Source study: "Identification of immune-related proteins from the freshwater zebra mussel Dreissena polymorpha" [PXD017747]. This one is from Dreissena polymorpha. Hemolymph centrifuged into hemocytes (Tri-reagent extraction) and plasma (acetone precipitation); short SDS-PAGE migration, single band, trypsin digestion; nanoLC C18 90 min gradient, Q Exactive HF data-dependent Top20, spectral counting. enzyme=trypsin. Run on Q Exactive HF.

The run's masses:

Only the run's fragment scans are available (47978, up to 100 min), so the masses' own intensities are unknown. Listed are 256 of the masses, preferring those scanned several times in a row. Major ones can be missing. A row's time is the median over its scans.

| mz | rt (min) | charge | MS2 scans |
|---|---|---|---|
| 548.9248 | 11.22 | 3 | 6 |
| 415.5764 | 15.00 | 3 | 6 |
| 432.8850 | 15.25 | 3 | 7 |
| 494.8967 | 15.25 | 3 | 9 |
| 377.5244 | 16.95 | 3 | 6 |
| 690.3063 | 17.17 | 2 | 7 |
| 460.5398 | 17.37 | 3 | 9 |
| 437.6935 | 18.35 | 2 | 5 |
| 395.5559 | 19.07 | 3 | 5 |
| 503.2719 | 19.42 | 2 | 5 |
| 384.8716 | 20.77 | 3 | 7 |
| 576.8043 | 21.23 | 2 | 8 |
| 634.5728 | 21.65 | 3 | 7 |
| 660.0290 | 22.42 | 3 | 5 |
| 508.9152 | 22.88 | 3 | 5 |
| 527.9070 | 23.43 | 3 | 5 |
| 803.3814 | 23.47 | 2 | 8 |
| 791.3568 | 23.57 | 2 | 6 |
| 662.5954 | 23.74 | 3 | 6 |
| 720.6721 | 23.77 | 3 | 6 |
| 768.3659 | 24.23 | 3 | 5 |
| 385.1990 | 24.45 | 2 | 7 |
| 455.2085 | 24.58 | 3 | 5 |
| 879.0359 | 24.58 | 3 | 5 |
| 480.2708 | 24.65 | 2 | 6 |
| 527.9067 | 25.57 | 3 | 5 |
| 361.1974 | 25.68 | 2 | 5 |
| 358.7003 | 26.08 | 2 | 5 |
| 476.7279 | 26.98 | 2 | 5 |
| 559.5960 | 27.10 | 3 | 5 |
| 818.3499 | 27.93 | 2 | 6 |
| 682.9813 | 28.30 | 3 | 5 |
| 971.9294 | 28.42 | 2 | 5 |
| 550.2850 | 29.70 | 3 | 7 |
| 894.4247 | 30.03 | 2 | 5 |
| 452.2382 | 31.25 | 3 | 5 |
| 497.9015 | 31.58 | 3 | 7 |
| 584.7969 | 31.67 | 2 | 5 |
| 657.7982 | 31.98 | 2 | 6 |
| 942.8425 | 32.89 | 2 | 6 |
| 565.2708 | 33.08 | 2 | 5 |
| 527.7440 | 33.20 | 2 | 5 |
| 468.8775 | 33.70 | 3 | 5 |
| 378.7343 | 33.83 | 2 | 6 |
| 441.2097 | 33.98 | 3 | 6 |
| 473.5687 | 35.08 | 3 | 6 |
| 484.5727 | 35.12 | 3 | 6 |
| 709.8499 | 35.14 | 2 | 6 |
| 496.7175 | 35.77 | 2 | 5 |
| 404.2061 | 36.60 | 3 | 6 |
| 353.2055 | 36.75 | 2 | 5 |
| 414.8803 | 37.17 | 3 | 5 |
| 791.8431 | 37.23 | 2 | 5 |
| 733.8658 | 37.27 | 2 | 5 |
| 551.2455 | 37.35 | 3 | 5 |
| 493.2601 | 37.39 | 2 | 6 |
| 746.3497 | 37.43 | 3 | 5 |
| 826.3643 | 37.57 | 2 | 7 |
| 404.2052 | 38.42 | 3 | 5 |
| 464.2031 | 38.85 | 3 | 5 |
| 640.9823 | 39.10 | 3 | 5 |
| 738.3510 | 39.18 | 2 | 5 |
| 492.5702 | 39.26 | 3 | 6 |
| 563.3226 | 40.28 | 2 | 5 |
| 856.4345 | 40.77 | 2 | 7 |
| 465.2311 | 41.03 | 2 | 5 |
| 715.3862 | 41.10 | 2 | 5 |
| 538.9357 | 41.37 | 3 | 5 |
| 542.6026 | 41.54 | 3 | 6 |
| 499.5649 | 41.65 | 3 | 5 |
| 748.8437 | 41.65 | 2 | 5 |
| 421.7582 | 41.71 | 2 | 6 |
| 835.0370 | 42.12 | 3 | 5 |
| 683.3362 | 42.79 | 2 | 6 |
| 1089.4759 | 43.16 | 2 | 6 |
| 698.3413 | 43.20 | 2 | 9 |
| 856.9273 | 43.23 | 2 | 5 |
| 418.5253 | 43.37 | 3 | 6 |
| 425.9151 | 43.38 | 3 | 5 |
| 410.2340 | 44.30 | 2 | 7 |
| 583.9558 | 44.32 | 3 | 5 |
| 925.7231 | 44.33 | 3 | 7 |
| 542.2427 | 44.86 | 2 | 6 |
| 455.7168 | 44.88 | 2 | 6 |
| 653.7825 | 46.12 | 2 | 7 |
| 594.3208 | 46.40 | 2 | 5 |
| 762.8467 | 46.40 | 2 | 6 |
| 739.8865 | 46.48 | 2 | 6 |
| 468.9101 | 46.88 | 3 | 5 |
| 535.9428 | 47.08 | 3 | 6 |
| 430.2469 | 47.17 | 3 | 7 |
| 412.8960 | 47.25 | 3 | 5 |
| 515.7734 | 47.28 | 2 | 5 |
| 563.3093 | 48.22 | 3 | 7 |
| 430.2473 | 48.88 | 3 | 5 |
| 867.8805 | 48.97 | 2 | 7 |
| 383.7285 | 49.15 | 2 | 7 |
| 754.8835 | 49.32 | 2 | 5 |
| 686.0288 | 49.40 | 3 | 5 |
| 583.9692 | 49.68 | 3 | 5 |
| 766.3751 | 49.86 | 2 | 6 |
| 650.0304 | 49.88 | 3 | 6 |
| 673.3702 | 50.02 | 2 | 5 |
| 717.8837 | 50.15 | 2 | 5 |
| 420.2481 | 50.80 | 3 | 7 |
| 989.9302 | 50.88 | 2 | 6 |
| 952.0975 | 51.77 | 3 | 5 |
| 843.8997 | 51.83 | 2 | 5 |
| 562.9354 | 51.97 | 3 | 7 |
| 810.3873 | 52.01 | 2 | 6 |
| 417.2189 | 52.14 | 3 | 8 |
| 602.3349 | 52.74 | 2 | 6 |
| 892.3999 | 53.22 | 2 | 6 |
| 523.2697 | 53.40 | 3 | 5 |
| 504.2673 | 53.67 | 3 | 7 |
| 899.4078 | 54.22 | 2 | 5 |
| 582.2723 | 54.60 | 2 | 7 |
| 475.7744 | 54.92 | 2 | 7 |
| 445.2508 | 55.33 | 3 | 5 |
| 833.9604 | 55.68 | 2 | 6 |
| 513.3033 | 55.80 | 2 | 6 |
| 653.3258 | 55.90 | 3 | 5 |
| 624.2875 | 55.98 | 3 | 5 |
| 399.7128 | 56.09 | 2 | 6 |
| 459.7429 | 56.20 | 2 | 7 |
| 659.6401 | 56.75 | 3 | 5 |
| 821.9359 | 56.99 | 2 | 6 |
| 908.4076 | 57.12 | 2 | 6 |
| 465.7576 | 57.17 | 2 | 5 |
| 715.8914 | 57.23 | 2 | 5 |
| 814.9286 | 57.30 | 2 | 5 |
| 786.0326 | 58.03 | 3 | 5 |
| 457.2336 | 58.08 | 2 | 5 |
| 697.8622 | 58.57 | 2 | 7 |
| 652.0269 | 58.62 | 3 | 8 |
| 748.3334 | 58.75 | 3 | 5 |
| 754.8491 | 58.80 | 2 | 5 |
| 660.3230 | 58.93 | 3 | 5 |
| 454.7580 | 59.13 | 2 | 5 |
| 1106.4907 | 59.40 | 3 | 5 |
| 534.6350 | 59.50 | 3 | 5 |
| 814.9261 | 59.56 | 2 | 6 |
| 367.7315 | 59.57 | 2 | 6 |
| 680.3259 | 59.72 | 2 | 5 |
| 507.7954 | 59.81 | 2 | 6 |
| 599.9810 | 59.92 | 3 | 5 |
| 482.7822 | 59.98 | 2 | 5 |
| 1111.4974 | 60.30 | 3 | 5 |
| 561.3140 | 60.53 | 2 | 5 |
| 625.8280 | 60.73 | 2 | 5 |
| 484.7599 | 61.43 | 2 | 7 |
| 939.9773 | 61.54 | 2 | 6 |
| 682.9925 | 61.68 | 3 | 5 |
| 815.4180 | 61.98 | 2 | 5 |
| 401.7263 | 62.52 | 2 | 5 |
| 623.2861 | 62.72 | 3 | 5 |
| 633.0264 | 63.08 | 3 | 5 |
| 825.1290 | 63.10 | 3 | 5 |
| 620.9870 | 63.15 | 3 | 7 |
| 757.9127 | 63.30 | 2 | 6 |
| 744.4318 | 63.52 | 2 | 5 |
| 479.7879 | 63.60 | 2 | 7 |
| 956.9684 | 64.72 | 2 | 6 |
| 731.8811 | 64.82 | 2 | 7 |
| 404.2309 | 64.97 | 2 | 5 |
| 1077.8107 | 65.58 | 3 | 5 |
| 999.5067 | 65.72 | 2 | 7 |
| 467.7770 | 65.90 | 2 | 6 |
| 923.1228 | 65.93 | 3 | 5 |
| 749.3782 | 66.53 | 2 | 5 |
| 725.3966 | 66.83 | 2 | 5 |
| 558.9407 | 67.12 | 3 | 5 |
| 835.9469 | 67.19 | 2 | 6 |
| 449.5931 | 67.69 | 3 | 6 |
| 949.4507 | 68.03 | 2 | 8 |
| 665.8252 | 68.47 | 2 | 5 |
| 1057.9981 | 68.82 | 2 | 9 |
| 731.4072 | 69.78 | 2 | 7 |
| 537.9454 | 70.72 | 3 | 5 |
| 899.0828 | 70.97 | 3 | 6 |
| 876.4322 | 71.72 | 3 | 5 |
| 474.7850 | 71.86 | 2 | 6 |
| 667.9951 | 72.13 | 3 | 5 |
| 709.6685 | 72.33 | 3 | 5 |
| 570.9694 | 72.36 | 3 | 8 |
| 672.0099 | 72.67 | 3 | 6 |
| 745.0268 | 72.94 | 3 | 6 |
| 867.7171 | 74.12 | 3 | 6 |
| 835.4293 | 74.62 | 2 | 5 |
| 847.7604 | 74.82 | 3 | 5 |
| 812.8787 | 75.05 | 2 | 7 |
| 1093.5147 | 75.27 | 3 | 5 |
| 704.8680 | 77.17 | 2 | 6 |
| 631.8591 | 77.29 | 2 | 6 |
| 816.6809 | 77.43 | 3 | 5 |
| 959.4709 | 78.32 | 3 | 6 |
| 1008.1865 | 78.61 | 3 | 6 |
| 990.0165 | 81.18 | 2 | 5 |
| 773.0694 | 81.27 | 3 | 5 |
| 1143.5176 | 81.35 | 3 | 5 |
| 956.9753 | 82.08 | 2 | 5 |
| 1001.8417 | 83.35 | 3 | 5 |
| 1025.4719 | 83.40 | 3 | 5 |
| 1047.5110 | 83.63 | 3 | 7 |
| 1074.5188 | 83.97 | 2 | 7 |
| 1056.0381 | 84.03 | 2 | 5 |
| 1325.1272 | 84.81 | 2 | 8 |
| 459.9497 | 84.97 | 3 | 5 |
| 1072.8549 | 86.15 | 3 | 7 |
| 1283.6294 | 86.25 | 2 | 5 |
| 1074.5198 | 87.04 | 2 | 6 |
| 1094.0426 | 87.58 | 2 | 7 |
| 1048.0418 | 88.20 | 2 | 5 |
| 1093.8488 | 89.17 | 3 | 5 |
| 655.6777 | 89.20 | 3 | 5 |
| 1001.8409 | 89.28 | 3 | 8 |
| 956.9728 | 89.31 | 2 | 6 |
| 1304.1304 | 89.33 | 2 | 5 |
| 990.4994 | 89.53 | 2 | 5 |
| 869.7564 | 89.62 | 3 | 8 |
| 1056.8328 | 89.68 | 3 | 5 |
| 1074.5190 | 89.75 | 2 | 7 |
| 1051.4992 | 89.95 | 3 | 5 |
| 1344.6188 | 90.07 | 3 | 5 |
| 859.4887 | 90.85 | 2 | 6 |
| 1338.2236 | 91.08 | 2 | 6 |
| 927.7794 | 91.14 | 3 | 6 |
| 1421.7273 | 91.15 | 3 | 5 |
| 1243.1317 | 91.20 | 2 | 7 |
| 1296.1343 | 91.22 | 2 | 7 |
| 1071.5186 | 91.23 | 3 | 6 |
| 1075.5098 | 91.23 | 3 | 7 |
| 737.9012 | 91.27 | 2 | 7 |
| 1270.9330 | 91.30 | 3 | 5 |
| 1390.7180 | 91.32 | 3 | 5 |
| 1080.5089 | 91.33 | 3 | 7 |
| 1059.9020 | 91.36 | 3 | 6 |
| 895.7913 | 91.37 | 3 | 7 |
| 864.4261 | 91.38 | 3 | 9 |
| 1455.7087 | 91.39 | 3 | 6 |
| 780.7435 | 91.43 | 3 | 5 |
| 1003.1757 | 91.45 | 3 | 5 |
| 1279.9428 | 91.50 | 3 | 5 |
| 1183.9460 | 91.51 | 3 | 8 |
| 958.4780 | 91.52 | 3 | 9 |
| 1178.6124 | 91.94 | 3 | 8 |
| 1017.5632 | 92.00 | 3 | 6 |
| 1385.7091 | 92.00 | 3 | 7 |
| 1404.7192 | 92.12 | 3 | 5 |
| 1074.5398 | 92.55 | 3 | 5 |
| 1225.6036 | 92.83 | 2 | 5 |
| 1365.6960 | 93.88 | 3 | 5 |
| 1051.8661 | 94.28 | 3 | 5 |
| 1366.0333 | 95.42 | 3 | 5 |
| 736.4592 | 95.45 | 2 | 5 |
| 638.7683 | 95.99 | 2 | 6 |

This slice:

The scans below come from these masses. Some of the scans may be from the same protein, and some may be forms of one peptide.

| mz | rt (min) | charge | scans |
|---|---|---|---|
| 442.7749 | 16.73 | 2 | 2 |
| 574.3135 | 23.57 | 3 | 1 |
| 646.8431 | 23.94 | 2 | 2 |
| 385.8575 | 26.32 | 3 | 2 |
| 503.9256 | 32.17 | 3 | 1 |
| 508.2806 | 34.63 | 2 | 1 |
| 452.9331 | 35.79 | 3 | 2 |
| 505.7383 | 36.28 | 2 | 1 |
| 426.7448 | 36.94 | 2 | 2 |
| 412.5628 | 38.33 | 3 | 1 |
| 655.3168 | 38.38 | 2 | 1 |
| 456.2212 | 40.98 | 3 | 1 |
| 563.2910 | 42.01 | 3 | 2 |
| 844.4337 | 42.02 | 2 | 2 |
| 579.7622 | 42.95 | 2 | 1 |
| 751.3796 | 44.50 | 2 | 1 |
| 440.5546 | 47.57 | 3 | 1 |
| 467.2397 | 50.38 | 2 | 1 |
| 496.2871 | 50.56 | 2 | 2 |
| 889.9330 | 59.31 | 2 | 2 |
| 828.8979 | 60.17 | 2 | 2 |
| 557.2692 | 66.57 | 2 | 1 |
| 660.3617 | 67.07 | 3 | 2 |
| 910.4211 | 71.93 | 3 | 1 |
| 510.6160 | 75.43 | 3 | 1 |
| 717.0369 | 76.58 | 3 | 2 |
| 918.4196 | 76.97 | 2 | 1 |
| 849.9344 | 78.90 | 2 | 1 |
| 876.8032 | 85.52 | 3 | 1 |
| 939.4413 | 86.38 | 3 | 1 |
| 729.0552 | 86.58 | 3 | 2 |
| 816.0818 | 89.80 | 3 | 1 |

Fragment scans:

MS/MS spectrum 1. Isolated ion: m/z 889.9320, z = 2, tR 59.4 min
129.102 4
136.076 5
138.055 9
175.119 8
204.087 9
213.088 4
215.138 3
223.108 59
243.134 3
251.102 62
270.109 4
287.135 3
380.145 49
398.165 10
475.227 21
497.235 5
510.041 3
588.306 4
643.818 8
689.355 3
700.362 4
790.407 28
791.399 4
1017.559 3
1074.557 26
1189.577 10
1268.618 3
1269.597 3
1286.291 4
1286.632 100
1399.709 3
Sequence: SYELPDGQVTTIGNER (0.75)
What each peak is: immonium Y = 136.076, y1 = 175.119, internal PD = 213.088, internal TI = 215.138, a2 = 223.108, internal EL = 243.134, b2 = 251.102, internal PDG = 270.109, y2-NH3 = 287.135, b3 = 380.145, internal PDGQ = 398.165, y4 = 475.227, internal PDGQV = 497.235, y5 = 588.306, y12 2+ = 643.818, y6 = 689.355, y13 2+ = 700.362, y7 = 790.407, y10 = 1074.557, y11 = 1189.577, y12-H2O = 1268.618, y12-NH3 = 1269.597, y12 = 1286.632, y13 = 1399.709

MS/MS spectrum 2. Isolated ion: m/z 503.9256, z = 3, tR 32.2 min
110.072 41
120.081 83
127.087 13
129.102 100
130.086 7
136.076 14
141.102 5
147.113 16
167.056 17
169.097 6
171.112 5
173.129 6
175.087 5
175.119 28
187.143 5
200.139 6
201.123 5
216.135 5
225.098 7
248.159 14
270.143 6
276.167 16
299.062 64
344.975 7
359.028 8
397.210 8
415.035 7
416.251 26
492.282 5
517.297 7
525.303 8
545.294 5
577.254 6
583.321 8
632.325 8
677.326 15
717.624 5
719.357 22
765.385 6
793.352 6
Sequence: AKFQSDLSDTPATK selected as M+1 (0.99)
Source protein: Cadherin (DPMN_007529, A0A9D4MXI7)
What each peak is: immonium F = 120.081, y1-H2O = 129.102, y1-NH3 = 130.086, y1 = 147.113, b2 = 200.139, y2 = 248.159, internal TPA = 270.143, y4 = 416.251, y5 = 517.297, y6 = 632.325, b6 = 677.326, y7 = 719.357

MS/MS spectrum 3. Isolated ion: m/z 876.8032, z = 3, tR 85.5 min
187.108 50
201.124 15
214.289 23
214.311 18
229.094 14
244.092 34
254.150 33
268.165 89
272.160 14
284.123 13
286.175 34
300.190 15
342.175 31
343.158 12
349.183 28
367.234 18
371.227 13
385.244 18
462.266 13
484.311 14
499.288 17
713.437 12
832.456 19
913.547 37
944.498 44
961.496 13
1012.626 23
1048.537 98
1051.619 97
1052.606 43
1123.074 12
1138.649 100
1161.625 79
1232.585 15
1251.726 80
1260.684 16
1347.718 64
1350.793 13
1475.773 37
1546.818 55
Sequence: VSVVDQINNLAQSVISEQNKLSSR (0.99)
Source protein: Uncharacterized protein (DPMN_184286, A0A9D4DIW3)
What each peak is: b2 = 187.108, internal IS = 201.124, internal NN = 229.094, internal DQ = 244.092, b3-H2O = 268.165, b3 = 286.175, internal SVI = 300.190, internal INN = 342.175, internal VDQ = 343.158, y3 = 349.183, b4-H2O = 367.234, b4 = 385.244, y4 = 462.266, y7 = 832.456, y17 2+ = 944.498, y8 = 961.496, y9 = 1048.537, y10 = 1161.625, y11 = 1260.684, y12 = 1347.718, y13 = 1475.773, y14 = 1546.818

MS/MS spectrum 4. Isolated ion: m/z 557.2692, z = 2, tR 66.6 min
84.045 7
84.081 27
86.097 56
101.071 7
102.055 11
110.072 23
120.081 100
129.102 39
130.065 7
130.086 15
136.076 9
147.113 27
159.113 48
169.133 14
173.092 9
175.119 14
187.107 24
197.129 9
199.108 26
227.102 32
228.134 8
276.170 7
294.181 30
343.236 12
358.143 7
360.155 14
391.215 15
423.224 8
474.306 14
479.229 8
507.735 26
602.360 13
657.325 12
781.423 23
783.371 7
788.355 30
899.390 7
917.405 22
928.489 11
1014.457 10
Sequence: VPEMSFEFK (0.99)
Source protein: Cadherin (DPMN_007529, A0A9D4MXI7)
What each peak is: immonium E-H2O = 84.045, immonium K-NH3 = 84.081, immonium E = 102.055, immonium F = 120.081, y1-H2O = 129.102, y1-NH3 = 130.086, y1 = 147.113, a2 = 169.133, b2 = 197.129, y2-H2O = 276.170, y2 = 294.181, internal PEM = 358.143, y3 = 423.224, y8 2+ = 507.735, y5 = 657.325, y6 = 788.355, y7-H2O = 899.390, y7 = 917.405, y8 = 1014.457

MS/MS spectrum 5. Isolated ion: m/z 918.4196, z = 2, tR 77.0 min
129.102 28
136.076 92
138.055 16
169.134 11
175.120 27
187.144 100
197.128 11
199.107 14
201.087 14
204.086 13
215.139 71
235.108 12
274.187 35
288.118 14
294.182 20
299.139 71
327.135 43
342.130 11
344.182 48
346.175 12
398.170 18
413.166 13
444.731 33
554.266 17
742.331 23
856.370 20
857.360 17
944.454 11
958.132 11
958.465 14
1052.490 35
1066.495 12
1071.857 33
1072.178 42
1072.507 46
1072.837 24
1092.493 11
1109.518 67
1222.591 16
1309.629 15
Sequence: YYAESLGPVNGMMEFK (0.99)
Source protein: Cadherin (DPMN_007529, A0A9D4MXI7)
What each peak is: y1-H2O = 129.102, immonium Y = 136.076, internal AES = 288.118, y2 = 294.182, a2 = 299.139, b2 = 327.135, b3 = 398.170, y4 = 554.266, y6 = 742.331, y7 = 856.370, y9 = 1052.490, y10-NH3 = 1092.493, y10 = 1109.518, y11 = 1222.591, y12 = 1309.629

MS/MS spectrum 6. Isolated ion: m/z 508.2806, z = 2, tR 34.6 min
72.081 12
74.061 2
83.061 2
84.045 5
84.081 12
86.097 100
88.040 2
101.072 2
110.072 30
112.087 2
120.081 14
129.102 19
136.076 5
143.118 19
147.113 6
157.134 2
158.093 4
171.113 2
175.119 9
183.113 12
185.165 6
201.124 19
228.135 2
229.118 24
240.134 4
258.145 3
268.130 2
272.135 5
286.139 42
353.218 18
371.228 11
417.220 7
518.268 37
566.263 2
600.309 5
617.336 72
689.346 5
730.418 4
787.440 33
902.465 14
Sequence: LDGIVTQNR (0.99)
Source protein: Cadherin (DPMN_007529, A0A9D4MXI7)
What each peak is: immonium V = 72.081, immonium T = 74.061, immonium Q-NH3 = 84.045, immonium L/I = 86.097, immonium D = 88.040, immonium Q = 101.072, immonium R-NH3 = 112.087, internal GI-CO = 143.118, y1-NH3 = 158.093, internal GI = 171.113, y1 = 175.119, a2 = 201.124, b2 = 229.118, a3 = 258.145, b3-H2O = 268.130, y2-NH3 = 272.135, b3 = 286.139, internal GIVT = 371.228, y3 = 417.220, y4 = 518.268, y5-NH3 = 600.309, y5 = 617.336, y6 = 730.418, y7 = 787.440, y8 = 902.465

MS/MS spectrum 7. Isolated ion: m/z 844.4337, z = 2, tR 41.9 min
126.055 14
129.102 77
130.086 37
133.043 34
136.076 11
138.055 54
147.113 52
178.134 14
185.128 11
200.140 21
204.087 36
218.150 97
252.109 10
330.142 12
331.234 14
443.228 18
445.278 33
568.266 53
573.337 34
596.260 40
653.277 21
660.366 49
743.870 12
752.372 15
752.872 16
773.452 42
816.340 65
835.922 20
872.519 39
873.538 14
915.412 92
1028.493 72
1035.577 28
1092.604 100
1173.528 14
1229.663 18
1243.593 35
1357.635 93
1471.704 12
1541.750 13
Sequence: IAC[Carbamidomethyl]NHGYVLSGANIAK (0.99)
Source protein: Uncharacterized protein (DPMN_184286, A0A9D4DIW3)
What each peak is: y1-H2O = 129.102, y1-NH3 = 130.086, immonium C(cam) = 133.043, immonium Y = 136.076, y1 = 147.113, b2 = 185.128, y2-H2O = 200.140, y2 = 218.150, internal NH = 252.109, internal SGAN = 330.142, y3 = 331.234, y4 = 445.278, a5 = 568.266, y6 = 573.337, b5 = 596.260, b6 = 653.277, y7 = 660.366, y14 2+ = 752.372, y14 2+ M+1 = 752.872, y8 = 773.452, b7 = 816.340, precursor-NH3 2+ = 835.922, y9 = 872.519, b8 = 915.412, b9 = 1028.493, y10 = 1035.577, y11 = 1092.604, y12 = 1229.663, b12 = 1243.593, b13 = 1357.635, b15 = 1541.750

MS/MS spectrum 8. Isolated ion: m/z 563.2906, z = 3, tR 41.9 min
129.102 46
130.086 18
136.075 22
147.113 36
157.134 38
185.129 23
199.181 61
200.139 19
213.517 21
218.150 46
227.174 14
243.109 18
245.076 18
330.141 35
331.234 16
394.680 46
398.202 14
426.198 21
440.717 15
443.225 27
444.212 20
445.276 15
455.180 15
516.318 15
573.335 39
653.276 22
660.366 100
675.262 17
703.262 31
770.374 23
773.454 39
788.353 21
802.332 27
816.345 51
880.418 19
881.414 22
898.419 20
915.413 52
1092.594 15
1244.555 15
The same neutral mass as scan 7, at another charge and at about the same time. Recurring here: that scan's y1, y2, y3, y4, y6, y7, y8 and y11.
Sequence: IAC[Carbamidomethyl]NHGYVLSGANIAK (0.99)
Source protein: Uncharacterized protein (DPMN_184286, A0A9D4DIW3)
What each peak is: y1-H2O = 129.102, y1-NH3 = 130.086, immonium Y = 136.075, y1 = 147.113, a2 = 157.134, b2 = 185.129, y2-H2O = 200.139, y2 = 218.150, internal GAN = 243.109, internal SGAN = 330.141, y3 = 331.234, y4 = 445.276, y5 = 516.318, y6 = 573.335, b6 = 653.276, y7 = 660.366, y8 = 773.454, a7 = 788.353, b7 = 816.345, b8 = 915.413, y11 = 1092.594

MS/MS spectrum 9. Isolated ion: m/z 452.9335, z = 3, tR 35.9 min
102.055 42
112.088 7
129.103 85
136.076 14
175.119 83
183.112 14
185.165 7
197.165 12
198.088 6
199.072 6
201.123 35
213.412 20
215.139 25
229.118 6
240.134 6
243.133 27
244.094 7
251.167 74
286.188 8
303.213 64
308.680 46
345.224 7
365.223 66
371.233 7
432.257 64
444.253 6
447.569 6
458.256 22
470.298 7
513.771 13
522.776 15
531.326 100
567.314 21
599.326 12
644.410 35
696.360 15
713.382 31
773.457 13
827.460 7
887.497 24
Sequence: KLEVNELVEKR (0.99)
Source protein: Uncharacterized protein (DPMN_184286, A0A9D4DIW3)
What each peak is: immonium E = 102.055, immonium R-NH3 = 112.088, y1 = 175.119, internal EV-CO = 201.123, internal LE-CO = 215.139, internal EV = 229.118, internal LE = 243.133, internal NE = 244.094, y2-NH3 = 286.188, y2 = 303.213, b3 = 371.233, y3 = 432.257, y7 2+ = 444.253, b4 = 470.298, y4 = 531.326, b5-NH3 = 567.314, y5 = 644.410, b6-NH3 = 696.360, b6 = 713.382, y6 = 773.457, y7 = 887.497

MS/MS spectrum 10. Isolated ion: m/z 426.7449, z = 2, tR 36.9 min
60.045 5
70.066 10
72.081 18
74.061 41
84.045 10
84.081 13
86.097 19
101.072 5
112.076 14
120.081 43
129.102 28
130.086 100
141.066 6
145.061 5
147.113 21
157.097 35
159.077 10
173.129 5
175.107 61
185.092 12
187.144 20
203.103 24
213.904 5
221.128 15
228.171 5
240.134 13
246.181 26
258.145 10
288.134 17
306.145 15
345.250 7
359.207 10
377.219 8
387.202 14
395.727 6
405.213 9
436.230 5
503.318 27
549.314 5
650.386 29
Sequence: TTFGTVVK (0.99)
Source protein: Uncharacterized protein (DPMN_184286, A0A9D4DIW3)
What each peak is: immonium V = 72.081, a1 = 74.061, immonium K-NH3 = 84.081, immonium F = 120.081, y1-H2O = 129.102, y1-NH3 = 130.086, internal GT-H2O = 141.066, y1 = 147.113, internal GT = 159.077, a2 = 175.107, b2-H2O = 185.092, b2 = 203.103, y2-H2O = 228.171, internal GTV-H2O = 240.134, y2 = 246.181, internal GTV = 258.145, internal TFG-H2O = 288.134, internal TFG = 306.145, y3 = 345.250, internal FGTV = 405.213, y5 = 503.318, y6 = 650.386

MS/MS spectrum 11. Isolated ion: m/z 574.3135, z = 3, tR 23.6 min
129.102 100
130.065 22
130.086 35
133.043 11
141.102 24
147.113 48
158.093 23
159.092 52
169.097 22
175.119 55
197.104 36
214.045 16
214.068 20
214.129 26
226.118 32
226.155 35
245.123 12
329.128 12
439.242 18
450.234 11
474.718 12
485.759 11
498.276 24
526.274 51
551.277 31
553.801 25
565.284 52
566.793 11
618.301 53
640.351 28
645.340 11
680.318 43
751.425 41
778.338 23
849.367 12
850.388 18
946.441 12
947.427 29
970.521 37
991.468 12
Sequence: GRPQSPKPQNAQWVK (0.90)
Source protein: Uncharacterized protein (DPMN_184286, A0A9D4DIW3)
What each peak is: y1-H2O = 129.102, y1-NH3 = 130.086, y1 = 147.113, immonium W = 159.092, b2-NH3 = 197.104, b2 = 214.129, b4 = 439.242, y8 2+ = 485.759, a5 = 498.276, b5 = 526.274, b12 2+ = 645.340, b7 = 751.425, y8 = 970.521

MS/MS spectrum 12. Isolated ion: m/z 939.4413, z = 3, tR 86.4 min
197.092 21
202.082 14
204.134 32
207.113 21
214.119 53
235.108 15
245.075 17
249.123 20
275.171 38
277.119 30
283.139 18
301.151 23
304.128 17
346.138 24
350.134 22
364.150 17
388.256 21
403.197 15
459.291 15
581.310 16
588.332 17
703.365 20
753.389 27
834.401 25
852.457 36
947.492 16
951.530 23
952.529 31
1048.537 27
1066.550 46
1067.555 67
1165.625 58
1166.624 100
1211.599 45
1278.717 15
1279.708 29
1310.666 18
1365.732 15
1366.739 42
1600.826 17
Sequence: VNSFDLDEIDDDKVYTLMDEALAGK (0.99)
Source protein: Cadherin (DPMN_007529, A0A9D4MXI7)
What each peak is: b2-NH3 = 197.092, y2 = 204.134, b2 = 214.119, y3 = 275.171, b3-H2O = 283.139, b3 = 301.151, internal SFD = 350.134, y4 = 388.256, y5 = 459.291, y6 = 588.332, y7 = 703.365, y8 = 834.401, y9 = 947.492, y10 = 1048.537, y11 = 1211.599, y12 = 1310.666
Probably mixed in: FESFSIVDVVTAGYSVR (2+, m/z 938.48): b2 = 277.119, b3 = 364.150, y7 = 753.389, y8 = 852.457, y9 = 951.530, y10 = 1066.550, y11 = 1165.625, y13 = 1365.732

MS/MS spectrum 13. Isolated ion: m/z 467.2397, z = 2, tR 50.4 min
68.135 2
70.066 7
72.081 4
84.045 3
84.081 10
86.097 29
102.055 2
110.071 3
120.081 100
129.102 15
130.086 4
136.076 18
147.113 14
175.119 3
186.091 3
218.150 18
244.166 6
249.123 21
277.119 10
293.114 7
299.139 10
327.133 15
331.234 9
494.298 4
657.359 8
Sequence: FEYYIAK (0.99)
Source protein: Cadherin (DPMN_007529, A0A9D4MXI7)
What each peak is: immonium E-H2O = 84.045, immonium K-NH3 = 84.081, immonium L/I = 86.097, immonium E = 102.055, immonium F = 120.081, y1-H2O = 129.102, y1-NH3 = 130.086, immonium Y = 136.076, y1 = 147.113, y2 = 218.150, a2 = 249.123, b2 = 277.119, internal EY = 293.114, internal YY-CO = 299.139, internal YY = 327.133, y3 = 331.234, y4 = 494.298, y5 = 657.359

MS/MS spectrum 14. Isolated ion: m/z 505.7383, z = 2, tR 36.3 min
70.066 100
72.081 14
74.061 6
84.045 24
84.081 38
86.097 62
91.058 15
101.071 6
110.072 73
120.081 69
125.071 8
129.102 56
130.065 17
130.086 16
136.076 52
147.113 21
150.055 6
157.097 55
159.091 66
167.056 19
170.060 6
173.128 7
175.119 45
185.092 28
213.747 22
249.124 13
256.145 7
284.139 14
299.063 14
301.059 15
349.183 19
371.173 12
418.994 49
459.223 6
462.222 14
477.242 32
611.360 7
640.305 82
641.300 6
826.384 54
Sequence: SPWYQSSR (0.99)
Source protein: Cadherin (DPMN_007529, A0A9D4MXI7)
What each peak is: immonium P = 70.066, immonium Q-NH3 = 84.045, immonium Q = 101.071, immonium Y = 136.076, a2 = 157.097, immonium W = 159.091, y1 = 175.119, b2 = 185.092, internal PW-CO = 256.145, internal PW = 284.139, y3 = 349.183, b3 = 371.173, y7 2+ = 462.222, y4 = 477.242, y5 = 640.305, y6 = 826.384

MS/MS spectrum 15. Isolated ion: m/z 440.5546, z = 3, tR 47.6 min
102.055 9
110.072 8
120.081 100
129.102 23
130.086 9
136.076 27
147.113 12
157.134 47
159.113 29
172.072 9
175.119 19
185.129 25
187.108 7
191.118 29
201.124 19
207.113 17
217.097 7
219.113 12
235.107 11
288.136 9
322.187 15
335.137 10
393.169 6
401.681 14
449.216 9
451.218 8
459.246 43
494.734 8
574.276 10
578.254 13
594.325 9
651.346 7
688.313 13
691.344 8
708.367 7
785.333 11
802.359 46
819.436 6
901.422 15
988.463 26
Sequence: IAFSVNNDHFR (0.99)
Source protein: Cadherin (DPMN_007529, A0A9D4MXI7)
What each peak is: immonium H = 110.072, immonium F = 120.081, a2 = 157.134, internal SV-CO = 159.113, y1 = 175.119, b2 = 185.129, internal SV = 187.108, internal AF-CO = 191.118, internal FS-CO = 207.113, internal FS-H2O = 217.097, internal AF = 219.113, internal FS = 235.107, y2 = 322.187, y6-NH3 2+ = 393.169, y6 2+ = 401.681, y7 2+ = 451.218, y3 = 459.246, y8 2+ = 494.734, y4 = 574.276, y5 = 688.313, y6-NH3 = 785.333, y6 = 802.359, y7 = 901.422, y8 = 988.463

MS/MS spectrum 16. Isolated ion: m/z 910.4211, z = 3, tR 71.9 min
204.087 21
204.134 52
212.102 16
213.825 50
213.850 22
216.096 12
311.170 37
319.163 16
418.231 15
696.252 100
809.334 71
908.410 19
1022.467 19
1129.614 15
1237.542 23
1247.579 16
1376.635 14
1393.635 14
Sequence: DTPVNVGSGASSYVGVNTNVLGSC[Carbamidomethyl]GC[Carbamidomethyl]R selected as M+2 (0.55)
Source protein: Cadherin (DPMN_007529, A0A9D4MXI7), if the peptide is right
What each peak is: internal NT = 216.096, internal PVN = 311.170, y6 = 696.252, y7 = 809.334, y8 = 908.410, y9 = 1022.467, y11 = 1237.542, y25-NH3 2+ = 1247.579, y13 = 1393.635

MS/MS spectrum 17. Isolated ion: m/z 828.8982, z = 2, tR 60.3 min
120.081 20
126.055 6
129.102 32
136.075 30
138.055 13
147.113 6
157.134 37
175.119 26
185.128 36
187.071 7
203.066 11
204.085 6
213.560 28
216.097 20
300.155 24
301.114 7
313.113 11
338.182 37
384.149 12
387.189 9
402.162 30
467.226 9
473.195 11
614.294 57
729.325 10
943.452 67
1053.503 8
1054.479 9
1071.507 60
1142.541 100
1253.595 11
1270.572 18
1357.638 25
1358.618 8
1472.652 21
Sequence: IADSQAQITDFEYR (0.99)
Source protein: Cadherin (DPMN_007529, A0A9D4MXI7)
What each peak is: immonium F = 120.081, immonium Y = 136.075, a2 = 157.134, y1 = 175.119, b2 = 185.128, internal AD = 187.071, internal DS = 203.066, internal SQ = 216.097, b3 = 300.155, y2 = 338.182, b4 = 387.189, internal ADSQ = 402.162, y3 = 467.226, y4 = 614.294, y5 = 729.325, y7 = 943.452, y8-H2O = 1053.503, y8-NH3 = 1054.479, y8 = 1071.507, y9 = 1142.541, y10-NH3 = 1253.595, y11 = 1357.638, y12 = 1472.652

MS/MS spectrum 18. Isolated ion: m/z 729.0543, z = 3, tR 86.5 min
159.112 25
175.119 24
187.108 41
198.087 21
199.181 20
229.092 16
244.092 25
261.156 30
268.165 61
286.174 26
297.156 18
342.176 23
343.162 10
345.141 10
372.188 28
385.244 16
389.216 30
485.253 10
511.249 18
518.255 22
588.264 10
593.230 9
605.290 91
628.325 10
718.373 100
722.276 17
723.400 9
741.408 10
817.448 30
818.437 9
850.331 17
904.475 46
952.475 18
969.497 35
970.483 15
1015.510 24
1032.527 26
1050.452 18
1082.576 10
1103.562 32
Compared with scan 3, this peptide measures about 443.25 Da lighter. Recurring here: scan 3's b2, b3 and b4. Shifted by that mass: that scan's y7 to 389.216 (y3 here), y8 to 518.255 (y4 here), y9 to 605.290 (y5 here), y10 to 718.373 (y6 here), y11 to 817.448 (y7 here).
Sequence: VSVVDQINNLAQSVISEQNK (0.99)
Source protein: Uncharacterized protein (DPMN_184286, A0A9D4DIW3)
What each peak is: a2 = 159.112, b2 = 187.108, internal NN = 229.092, internal DQ = 244.092, y2 = 261.156, b3-H2O = 268.165, b3 = 286.174, internal INN = 342.176, internal VDQ = 343.162, internal SEQ = 345.141, y3-NH3 = 372.188, b4 = 385.244, y3 = 389.216, y4 = 518.255, y5-NH3 = 588.264, y5 = 605.290, b6 = 628.325, y6 = 718.373, b7-H2O = 723.400, b7 = 741.408, y7 = 817.448, y8 = 904.475, b9-NH3 = 952.475, b9 = 969.497, y9-NH3 = 1015.510, y9 = 1032.527, b10 = 1082.576, y10 = 1103.562
Probably mixed in: SDPSLTAFVLTSLQEC[Carbamidomethyl]EER (3+, m/z 728.02): y1 = 175.119, y4 = 593.230, y5 = 722.276, y6 = 850.331, y8 = 1050.452

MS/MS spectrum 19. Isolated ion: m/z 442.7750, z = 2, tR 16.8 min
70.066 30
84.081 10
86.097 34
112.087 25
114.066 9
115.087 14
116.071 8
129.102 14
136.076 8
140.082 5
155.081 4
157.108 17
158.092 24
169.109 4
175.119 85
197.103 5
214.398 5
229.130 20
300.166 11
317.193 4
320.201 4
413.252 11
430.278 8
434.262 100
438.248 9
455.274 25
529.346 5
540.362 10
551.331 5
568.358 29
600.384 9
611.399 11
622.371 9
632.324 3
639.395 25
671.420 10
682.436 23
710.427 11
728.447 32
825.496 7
Sequence: RGAAVIAAR (0.99)
Source protein: Malate dehydrogenase (DPMN_087807, A0A9D4KTC6)
What each peak is: immonium L/I = 86.097, immonium R-NH3 = 112.087, y1-H2O = 157.108, y1-NH3 = 158.092, y1 = 175.119, b2-NH3 = 197.103, y2-NH3 = 229.130, y3-NH3 = 300.166, y3 = 317.193, b7 2+ = 320.201, y4-NH3 = 413.252, y4 = 430.278, precursor-NH3 2+ = 434.262, b5-NH3 = 438.248, b5 = 455.274, y5 = 529.346, a6 = 540.362, b6-NH3 = 551.331, b6 = 568.358, y6 = 600.384, a7 = 611.399, b7-NH3 = 622.371, b7 = 639.395, y7 = 671.420, a8 = 682.436, b8 = 710.427, y8 = 728.447

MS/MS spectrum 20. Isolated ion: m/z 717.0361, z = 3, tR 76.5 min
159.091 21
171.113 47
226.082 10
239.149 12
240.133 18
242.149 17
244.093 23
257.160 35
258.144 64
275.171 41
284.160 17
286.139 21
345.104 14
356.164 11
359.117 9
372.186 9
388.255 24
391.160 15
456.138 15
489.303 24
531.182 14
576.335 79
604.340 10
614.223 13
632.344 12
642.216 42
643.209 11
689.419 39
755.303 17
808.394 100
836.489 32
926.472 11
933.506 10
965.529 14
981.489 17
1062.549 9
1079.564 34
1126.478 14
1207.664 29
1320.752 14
Sequence: AVQDDNWLKNEFISTIQK (0.99)
Source protein: Malate dehydrogenase (DPMN_087807, A0A9D4KTC6)
What each peak is: immonium W = 159.091, b2 = 171.113, internal IQ = 242.149, internal QD = 244.093, y2-H2O = 257.160, y2-NH3 = 258.144, y2 = 275.171, internal DDN = 345.104, internal QDD = 359.117, internal KNE = 372.186, y3 = 388.255, internal NEF = 391.160, y4 = 489.303, internal DDNW = 531.182, y5 = 576.335, y10 2+ = 604.340, y6 = 689.419, y7 = 836.489, y8 = 965.529, y16-NH3 2+ = 981.489, y9-NH3 = 1062.549, y9 = 1079.564, y10 = 1207.664, y11 = 1320.752

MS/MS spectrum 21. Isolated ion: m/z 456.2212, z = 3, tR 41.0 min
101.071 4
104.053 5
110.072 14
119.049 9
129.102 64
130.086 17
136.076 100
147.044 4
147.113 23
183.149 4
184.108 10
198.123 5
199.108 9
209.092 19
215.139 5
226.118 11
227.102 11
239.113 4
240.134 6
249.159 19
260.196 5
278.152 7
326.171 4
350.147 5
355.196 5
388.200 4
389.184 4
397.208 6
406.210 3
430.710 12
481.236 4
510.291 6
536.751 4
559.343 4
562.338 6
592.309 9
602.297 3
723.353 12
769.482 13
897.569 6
Sequence: YLETHMSVQMK (0.99)
Source protein: Uncharacterized protein (DPMN_184286, A0A9D4DIW3)
What each peak is: immonium Q = 101.071, immonium M = 104.053, immonium H = 110.072, y1-H2O = 129.102, y1-NH3 = 130.086, immonium Y = 136.076, y1 = 147.113, internal TH = 239.113, a2 = 249.159, y2 = 278.152, y3-H2O = 388.200, y3-NH3 = 389.184, y3 = 406.210, y7 2+ = 430.710, y8 2+ = 481.236, y5 = 592.309, y10 2+ = 602.297, y6 = 723.353

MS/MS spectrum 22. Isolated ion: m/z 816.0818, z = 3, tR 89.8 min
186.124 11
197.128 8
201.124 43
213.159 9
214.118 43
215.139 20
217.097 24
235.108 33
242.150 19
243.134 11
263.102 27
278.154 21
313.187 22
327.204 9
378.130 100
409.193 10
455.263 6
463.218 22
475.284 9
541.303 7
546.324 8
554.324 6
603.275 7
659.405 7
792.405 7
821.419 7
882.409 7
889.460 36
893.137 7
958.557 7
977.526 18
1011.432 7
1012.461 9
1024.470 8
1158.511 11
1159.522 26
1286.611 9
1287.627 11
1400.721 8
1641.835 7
Sequence: FDDIVNVLQIKFEETTAAMMK selected as M+3 (0.65) / FDDIVNVLQ[Deamidated]IKFEETTAAMMK selected as M+2 (0.20)
Either deamidation, or the instrument picked a heavier isotope.
Source protein: Uncharacterized protein (DPMN_184286, A0A9D4DIW3)
What each peak is (top candidate): a2 = 235.108, b2 = 263.102, y2 = 278.154, internal VNV = 313.187, internal IVN = 327.204, b3 = 378.130, y3 = 409.193, internal NVLQ = 455.263, y8 = 882.409, y10 = 1158.511, y10 M+1 = 1159.522, y11 = 1286.611

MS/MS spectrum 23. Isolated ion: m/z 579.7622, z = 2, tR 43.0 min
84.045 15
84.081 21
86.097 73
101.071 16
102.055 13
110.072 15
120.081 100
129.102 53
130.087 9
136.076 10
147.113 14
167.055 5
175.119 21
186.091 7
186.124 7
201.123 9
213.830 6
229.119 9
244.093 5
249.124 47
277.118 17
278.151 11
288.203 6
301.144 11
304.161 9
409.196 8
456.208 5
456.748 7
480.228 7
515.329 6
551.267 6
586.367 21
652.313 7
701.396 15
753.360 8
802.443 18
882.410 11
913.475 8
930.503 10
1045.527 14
Sequence: FEETTAAMMK (0.99)
Source protein: Uncharacterized protein (DPMN_184286, A0A9D4DIW3)
What each peak is: immonium E-H2O = 84.045, immonium K-NH3 = 84.081, immonium E = 102.055, immonium F = 120.081, y1-H2O = 129.102, y1-NH3 = 130.087, y1 = 147.113, a2 = 249.124, b2 = 277.118, y2 = 278.151, y3 = 409.196, y4 = 480.228, y5 = 551.267, y6 = 652.313, y7 = 753.360, y8 = 882.410

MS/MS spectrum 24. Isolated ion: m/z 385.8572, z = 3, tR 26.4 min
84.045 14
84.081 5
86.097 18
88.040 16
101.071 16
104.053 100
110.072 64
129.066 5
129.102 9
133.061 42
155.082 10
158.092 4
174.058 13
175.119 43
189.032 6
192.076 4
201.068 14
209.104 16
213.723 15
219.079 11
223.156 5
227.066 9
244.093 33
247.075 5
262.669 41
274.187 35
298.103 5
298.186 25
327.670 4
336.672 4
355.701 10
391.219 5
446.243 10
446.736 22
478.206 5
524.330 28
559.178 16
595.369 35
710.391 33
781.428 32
Sequence: MDQADAHIVR (0.99)
Source protein: Uncharacterized protein (DPMN_184286, A0A9D4DIW3)
What each peak is: immonium Q-NH3 = 84.045, immonium L/I = 86.097, immonium D = 88.040, immonium Q = 101.071, immonium M = 104.053, immonium H = 110.072, y1-NH3 = 158.092, y1 = 175.119, internal AH = 209.104, a2 = 219.079, internal DQ = 244.093, b2 = 247.075, y4 2+ = 262.669, y2 = 274.187, y5 2+ = 298.186, y6 2+ = 355.701, y7 2+ = 391.219, y8-H2O 2+ = 446.243, y8-NH3 2+ = 446.736, y4 = 524.330, y5 = 595.369, y6 = 710.391, y7 = 781.428

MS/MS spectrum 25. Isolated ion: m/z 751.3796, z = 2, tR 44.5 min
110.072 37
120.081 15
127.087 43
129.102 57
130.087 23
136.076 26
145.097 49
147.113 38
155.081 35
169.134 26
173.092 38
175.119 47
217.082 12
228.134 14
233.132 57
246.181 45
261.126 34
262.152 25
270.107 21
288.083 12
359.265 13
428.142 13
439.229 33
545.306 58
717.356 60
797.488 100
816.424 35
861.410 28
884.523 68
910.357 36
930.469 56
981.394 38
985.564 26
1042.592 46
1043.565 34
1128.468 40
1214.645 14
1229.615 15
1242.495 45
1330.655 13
Sequence: ATDGDGTSPNNLIVK (0.99)
Source protein: Cadherin (DPMN_007529, A0A9D4MXI7)
What each peak is: y1-H2O = 129.102, y1-NH3 = 130.087, a2 = 145.097, y1 = 147.113, b2-H2O = 155.081, b2 = 173.092, y2 = 246.181, b3-H2O = 270.107, internal DGD = 288.083, y3 = 359.265, internal PNNL = 439.229, y7 = 797.488, y8 = 884.523, y9 = 985.564, y10 = 1042.592, y12 = 1214.645

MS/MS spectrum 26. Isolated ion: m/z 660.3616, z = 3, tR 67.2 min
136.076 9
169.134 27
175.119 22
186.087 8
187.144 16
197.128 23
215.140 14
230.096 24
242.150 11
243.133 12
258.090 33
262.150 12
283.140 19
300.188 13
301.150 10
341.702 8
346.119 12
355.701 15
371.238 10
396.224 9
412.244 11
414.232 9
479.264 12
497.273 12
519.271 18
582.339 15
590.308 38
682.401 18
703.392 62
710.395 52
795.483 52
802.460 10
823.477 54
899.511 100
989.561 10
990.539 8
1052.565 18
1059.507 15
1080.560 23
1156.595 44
Sequence: TIRPNQLPC[Carbamidomethyl]PVLALC[Carbamidomethyl]AR (0.99)
Source protein: Uncharacterized protein (DPMN_184286, A0A9D4DIW3)
What each peak is: y1 = 175.119, a2 = 187.144, b2-H2O = 197.128, b2 = 215.140, internal PC[Carbamidomethyl]-CO = 230.096, internal QL = 242.150, internal PC[Carbamidomethyl] = 258.090, b6 2+ = 355.701, b3 = 371.238, b7 2+ = 412.244, y4 = 519.271, b5 = 582.339, y5 = 590.308, a6 = 682.401, y6 = 703.392, b6 = 710.395, a7 = 795.483, y7 = 802.460, b7 = 823.477, y8 = 899.511, a9 = 1052.565, b9 = 1080.560, y10 = 1156.595

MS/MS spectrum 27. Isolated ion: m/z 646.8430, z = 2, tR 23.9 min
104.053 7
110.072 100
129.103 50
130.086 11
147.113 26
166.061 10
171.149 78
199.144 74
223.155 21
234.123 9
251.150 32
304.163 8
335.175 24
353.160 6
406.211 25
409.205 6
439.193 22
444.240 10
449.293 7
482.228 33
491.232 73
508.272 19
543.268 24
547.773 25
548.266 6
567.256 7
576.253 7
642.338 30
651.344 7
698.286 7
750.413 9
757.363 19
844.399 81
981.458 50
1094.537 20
Sequence: VVLHSDVHAGMK (0.99)
Source protein: Uncharacterized protein (DPMN_089093, A0A9D4KVR5)
What each peak is: immonium M = 104.053, immonium H = 110.072, y1-H2O = 129.103, y1-NH3 = 130.086, y1 = 147.113, a2 = 171.149, b2 = 199.144, internal LH-CO = 223.155, internal LH = 251.150, y3 = 335.175, y4 = 406.211, internal HSDV = 439.193, b8 2+ = 444.240, b4 = 449.293, y9-H2O 2+ = 482.228, y9 2+ = 491.232, b10 2+ = 508.272, y5 = 543.268, y10 2+ = 547.773, y6 = 642.338, b6 = 651.344, b7 = 750.413, y7 = 757.363, y8 = 844.399, y9 = 981.458, y10 = 1094.537

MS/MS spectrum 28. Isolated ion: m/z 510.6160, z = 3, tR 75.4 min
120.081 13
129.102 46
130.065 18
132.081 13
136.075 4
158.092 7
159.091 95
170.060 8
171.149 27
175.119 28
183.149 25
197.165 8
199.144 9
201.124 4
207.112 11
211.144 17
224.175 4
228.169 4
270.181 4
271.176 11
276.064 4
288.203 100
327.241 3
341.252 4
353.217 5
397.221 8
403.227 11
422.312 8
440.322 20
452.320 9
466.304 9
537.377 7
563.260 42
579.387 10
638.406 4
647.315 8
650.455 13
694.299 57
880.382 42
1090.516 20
Sequence: VVKLPIWMC[Carbamidomethyl]DLR (0.99)
Source protein: Cadherin (DPMN_007529, A0A9D4MXI7)
What each peak is: y1-NH3 = 158.092, immonium W = 159.091, a2 = 171.149, y1 = 175.119, internal LP-CO = 183.149, b2 = 199.144, internal LP = 211.144, internal VK = 228.169, y2-NH3 = 271.176, internal C[Carbamidomethyl]D = 276.064, y2 = 288.203, b3 = 327.241, internal VKL = 341.252, internal PIW = 397.221, y3 = 403.227, b4-H2O = 422.312, b4 = 440.322, internal KLPI = 452.320, b5 = 537.377, y4 = 563.260, b6 = 650.455, y5 = 694.299, y6 = 880.382, y8 = 1090.516

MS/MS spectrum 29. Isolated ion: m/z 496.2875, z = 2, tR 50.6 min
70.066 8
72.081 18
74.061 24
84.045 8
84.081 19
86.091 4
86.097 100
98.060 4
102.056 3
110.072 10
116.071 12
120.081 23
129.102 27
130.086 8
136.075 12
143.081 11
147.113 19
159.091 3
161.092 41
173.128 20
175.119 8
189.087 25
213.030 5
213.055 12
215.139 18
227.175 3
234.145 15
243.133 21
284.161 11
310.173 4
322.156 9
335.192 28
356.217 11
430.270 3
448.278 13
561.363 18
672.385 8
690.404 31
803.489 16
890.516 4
Sequence: TSIEILTSK (0.99)
Source protein: Cadherin (DPMN_007529, A0A9D4MXI7)
What each peak is: a1 = 74.061, immonium E-H2O = 84.045, immonium K-NH3 = 84.081, immonium L/I = 86.097, immonium E = 102.056, y1-H2O = 129.102, y1-NH3 = 130.086, y1 = 147.113, a2 = 161.092, b2 = 189.087, internal LT = 215.139, internal IL = 227.175, y2 = 234.145, internal IE = 243.133, b3-H2O = 284.161, y3 = 335.192, internal IEI = 356.217, y4-H2O = 430.270, y4 = 448.278, y5 = 561.363, y6-H2O = 672.385, y6 = 690.404, y7 = 803.489, y8 = 890.516

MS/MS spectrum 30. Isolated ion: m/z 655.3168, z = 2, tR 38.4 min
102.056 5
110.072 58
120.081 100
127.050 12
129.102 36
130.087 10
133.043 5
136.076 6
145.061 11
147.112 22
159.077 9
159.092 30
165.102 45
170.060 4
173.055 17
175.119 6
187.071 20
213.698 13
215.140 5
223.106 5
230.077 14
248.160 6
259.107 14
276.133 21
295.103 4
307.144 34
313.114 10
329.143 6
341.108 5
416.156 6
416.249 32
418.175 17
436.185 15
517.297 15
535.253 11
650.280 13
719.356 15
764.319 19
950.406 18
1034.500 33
Sequence: FQSDLSDTPATK (0.99)
Source protein: Cadherin (DPMN_007529, A0A9D4MXI7)
What each peak is: immonium F = 120.081, y1-H2O = 129.102, y1-NH3 = 130.087, y1 = 147.112, y2 = 248.160, b2-NH3 = 259.107, b2 = 276.133, y4 = 416.249, y5 = 517.297, y7 = 719.356, y10 = 1034.500

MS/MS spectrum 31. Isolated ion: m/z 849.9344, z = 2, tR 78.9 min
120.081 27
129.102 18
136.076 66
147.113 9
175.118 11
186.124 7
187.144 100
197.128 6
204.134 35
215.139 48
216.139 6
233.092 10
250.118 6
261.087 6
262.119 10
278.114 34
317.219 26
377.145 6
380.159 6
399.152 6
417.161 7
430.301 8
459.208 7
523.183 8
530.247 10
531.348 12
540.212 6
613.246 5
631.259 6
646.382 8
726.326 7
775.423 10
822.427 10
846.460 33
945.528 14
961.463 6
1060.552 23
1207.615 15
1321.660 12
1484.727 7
Sequence: TLYNFDVAEDTIIGK (0.99)
Source protein: Cadherin (DPMN_007529, A0A9D4MXI7)
What each peak is: immonium F = 120.081, y1-H2O = 129.102, immonium Y = 136.076, y1 = 147.113, y2-H2O = 186.124, a2 = 187.144, b2-H2O = 197.128, y2 = 204.134, b2 = 215.139, internal YN-CO = 250.118, internal NF = 262.119, internal YN = 278.114, y3 = 317.219, internal NFD = 377.145, internal AEDT = 417.161, y4 = 430.301, internal EDTI = 459.208, y5 = 531.348, internal YNFD = 540.212, y6 = 646.382, y7 = 775.423, y8 = 846.460, y9 = 945.528, y10 = 1060.552, y11 = 1207.615, y12 = 1321.660, y13 = 1484.727

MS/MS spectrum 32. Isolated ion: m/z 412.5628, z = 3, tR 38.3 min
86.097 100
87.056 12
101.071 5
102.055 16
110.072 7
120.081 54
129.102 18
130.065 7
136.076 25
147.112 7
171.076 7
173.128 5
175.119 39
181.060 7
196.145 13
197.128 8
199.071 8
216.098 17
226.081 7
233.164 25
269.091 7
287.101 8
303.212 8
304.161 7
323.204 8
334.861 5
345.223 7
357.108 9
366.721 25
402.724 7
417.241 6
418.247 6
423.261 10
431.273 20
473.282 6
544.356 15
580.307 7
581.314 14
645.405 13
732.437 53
Sequence: NEFISTIQKR (0.99)
Source protein: Malate dehydrogenase (DPMN_087807, A0A9D4KTC6)
What each peak is: immonium L/I = 86.097, a1 = 87.056, immonium Q = 101.071, immonium E = 102.055, immonium F = 120.081, y1 = 175.119, a2 = 216.098, b2-H2O = 226.081, y2 = 303.212, y5 2+ = 323.204, y6 2+ = 366.721, y7 2+ = 423.261, y3 = 431.273, y4 = 544.356, y5 = 645.405, y6 = 732.437

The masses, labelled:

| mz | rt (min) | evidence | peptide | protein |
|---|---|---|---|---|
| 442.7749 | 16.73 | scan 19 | RGAAVIAAR | Malate dehydrogenase (A0A9D4KTC6) |
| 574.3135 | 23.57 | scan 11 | GRPQSPKPQNAQWVK | Uncharacterized protein (A0A9D4DIW3) |
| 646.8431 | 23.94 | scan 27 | VVLHSDVHAGMK | Uncharacterized protein (A0A9D4KVR5) |
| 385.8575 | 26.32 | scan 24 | MDQADAHIVR | Uncharacterized protein (A0A9D4DIW3) |
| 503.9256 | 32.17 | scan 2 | AKFQSDLSDTPATK selected as M+1 | Cadherin (A0A9D4MXI7) |
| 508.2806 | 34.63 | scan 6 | LDGIVTQNR | Cadherin (A0A9D4MXI7) |
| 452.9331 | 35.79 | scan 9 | KLEVNELVEKR | Uncharacterized protein (A0A9D4DIW3) |
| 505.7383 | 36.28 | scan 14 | SPWYQSSR | Cadherin (A0A9D4MXI7) |
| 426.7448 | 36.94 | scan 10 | TTFGTVVK | Uncharacterized protein (A0A9D4DIW3) |
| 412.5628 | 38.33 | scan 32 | NEFISTIQKR | Malate dehydrogenase (A0A9D4KTC6) |
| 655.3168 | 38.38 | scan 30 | FQSDLSDTPATK | Cadherin (A0A9D4MXI7) |
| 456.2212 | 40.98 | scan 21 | YLETHMSVQMK | Uncharacterized protein (A0A9D4DIW3) |
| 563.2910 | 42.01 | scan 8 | IAC[Carbamidomethyl]NHGYVLSGANIAK | Uncharacterized protein (A0A9D4DIW3) |
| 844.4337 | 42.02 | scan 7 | IAC[Carbamidomethyl]NHGYVLSGANIAK | Uncharacterized protein (A0A9D4DIW3) |
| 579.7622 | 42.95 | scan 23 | FEETTAAMMK | Uncharacterized protein (A0A9D4DIW3) |
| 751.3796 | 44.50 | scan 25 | ATDGDGTSPNNLIVK | Cadherin (A0A9D4MXI7) |
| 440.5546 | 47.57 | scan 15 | IAFSVNNDHFR | Cadherin (A0A9D4MXI7) |
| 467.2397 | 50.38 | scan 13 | FEYYIAK | Cadherin (A0A9D4MXI7) |
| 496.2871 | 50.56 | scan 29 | TSIEILTSK | Cadherin (A0A9D4MXI7) |
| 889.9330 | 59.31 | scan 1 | SYELPDGQVTTIGNER (uncertain) | - |
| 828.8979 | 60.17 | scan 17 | IADSQAQITDFEYR | Cadherin (A0A9D4MXI7) |
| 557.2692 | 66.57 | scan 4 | VPEMSFEFK | Cadherin (A0A9D4MXI7) |
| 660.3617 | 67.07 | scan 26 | TIRPNQLPC[Carbamidomethyl]PVLALC[Carbamidomethyl]AR | Uncharacterized protein (A0A9D4DIW3) |
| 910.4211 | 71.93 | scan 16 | DTPVNVGSGASSYVGVNTNVLGSC[Carbamidomethyl]GC[Carbamidomethyl]R selected as M+2 (uncertain) | Cadherin (A0A9D4MXI7), if the peptide is right |
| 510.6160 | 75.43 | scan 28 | VVKLPIWMC[Carbamidomethyl]DLR | Cadherin (A0A9D4MXI7) |
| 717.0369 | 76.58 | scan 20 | AVQDDNWLKNEFISTIQK | Malate dehydrogenase (A0A9D4KTC6) |
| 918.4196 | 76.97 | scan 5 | YYAESLGPVNGMMEFK | Cadherin (A0A9D4MXI7) |
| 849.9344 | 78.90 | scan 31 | TLYNFDVAEDTIIGK | Cadherin (A0A9D4MXI7) |
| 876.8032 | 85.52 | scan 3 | VSVVDQINNLAQSVISEQNKLSSR | Uncharacterized protein (A0A9D4DIW3) |
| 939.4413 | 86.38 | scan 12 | VNSFDLDEIDDDKVYTLMDEALAGK | Cadherin (A0A9D4MXI7) |
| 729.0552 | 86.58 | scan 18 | VSVVDQINNLAQSVISEQNK | Uncharacterized protein (A0A9D4DIW3) |
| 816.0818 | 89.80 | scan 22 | FDDIVNVLQIKFEETTAAMMK selected as M+3 (uncertain) | Uncharacterized protein (A0A9D4DIW3) |

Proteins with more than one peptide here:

- Scans 2, 4, 5, 6, 12, 13, 14, 15, 17, 25, 28, 29, 30 and 31: 14 peptides of Cadherin (DPMN_007529, A0A9D4MXI7). These scans cover residues 550-560, 684-697, 1088-1102, 1180-1194, 1642-1648, 1813-1824, 1874-1898, 1915-1923, 2028-2058, 2182-2190 and 2514-2529 of its 2663 residues. Scan 16 may belong here too.
- Scans 3, 7, 8, 9, 10, 11, 18, 21, 22, 23, 24 and 26: 11 peptides of Uncharacterized protein (DPMN_184286, A0A9D4DIW3). These scans cover residues 149-169, 182-205, 212-222, 270-280, 297-306, 333-356, 528-542 and 576-592 of its 615 residues.
- Scans 19, 20 and 32: 3 peptides of Malate dehydrogenase (DPMN_087807, A0A9D4KTC6). These scans cover residues 212-238 of its 333 residues.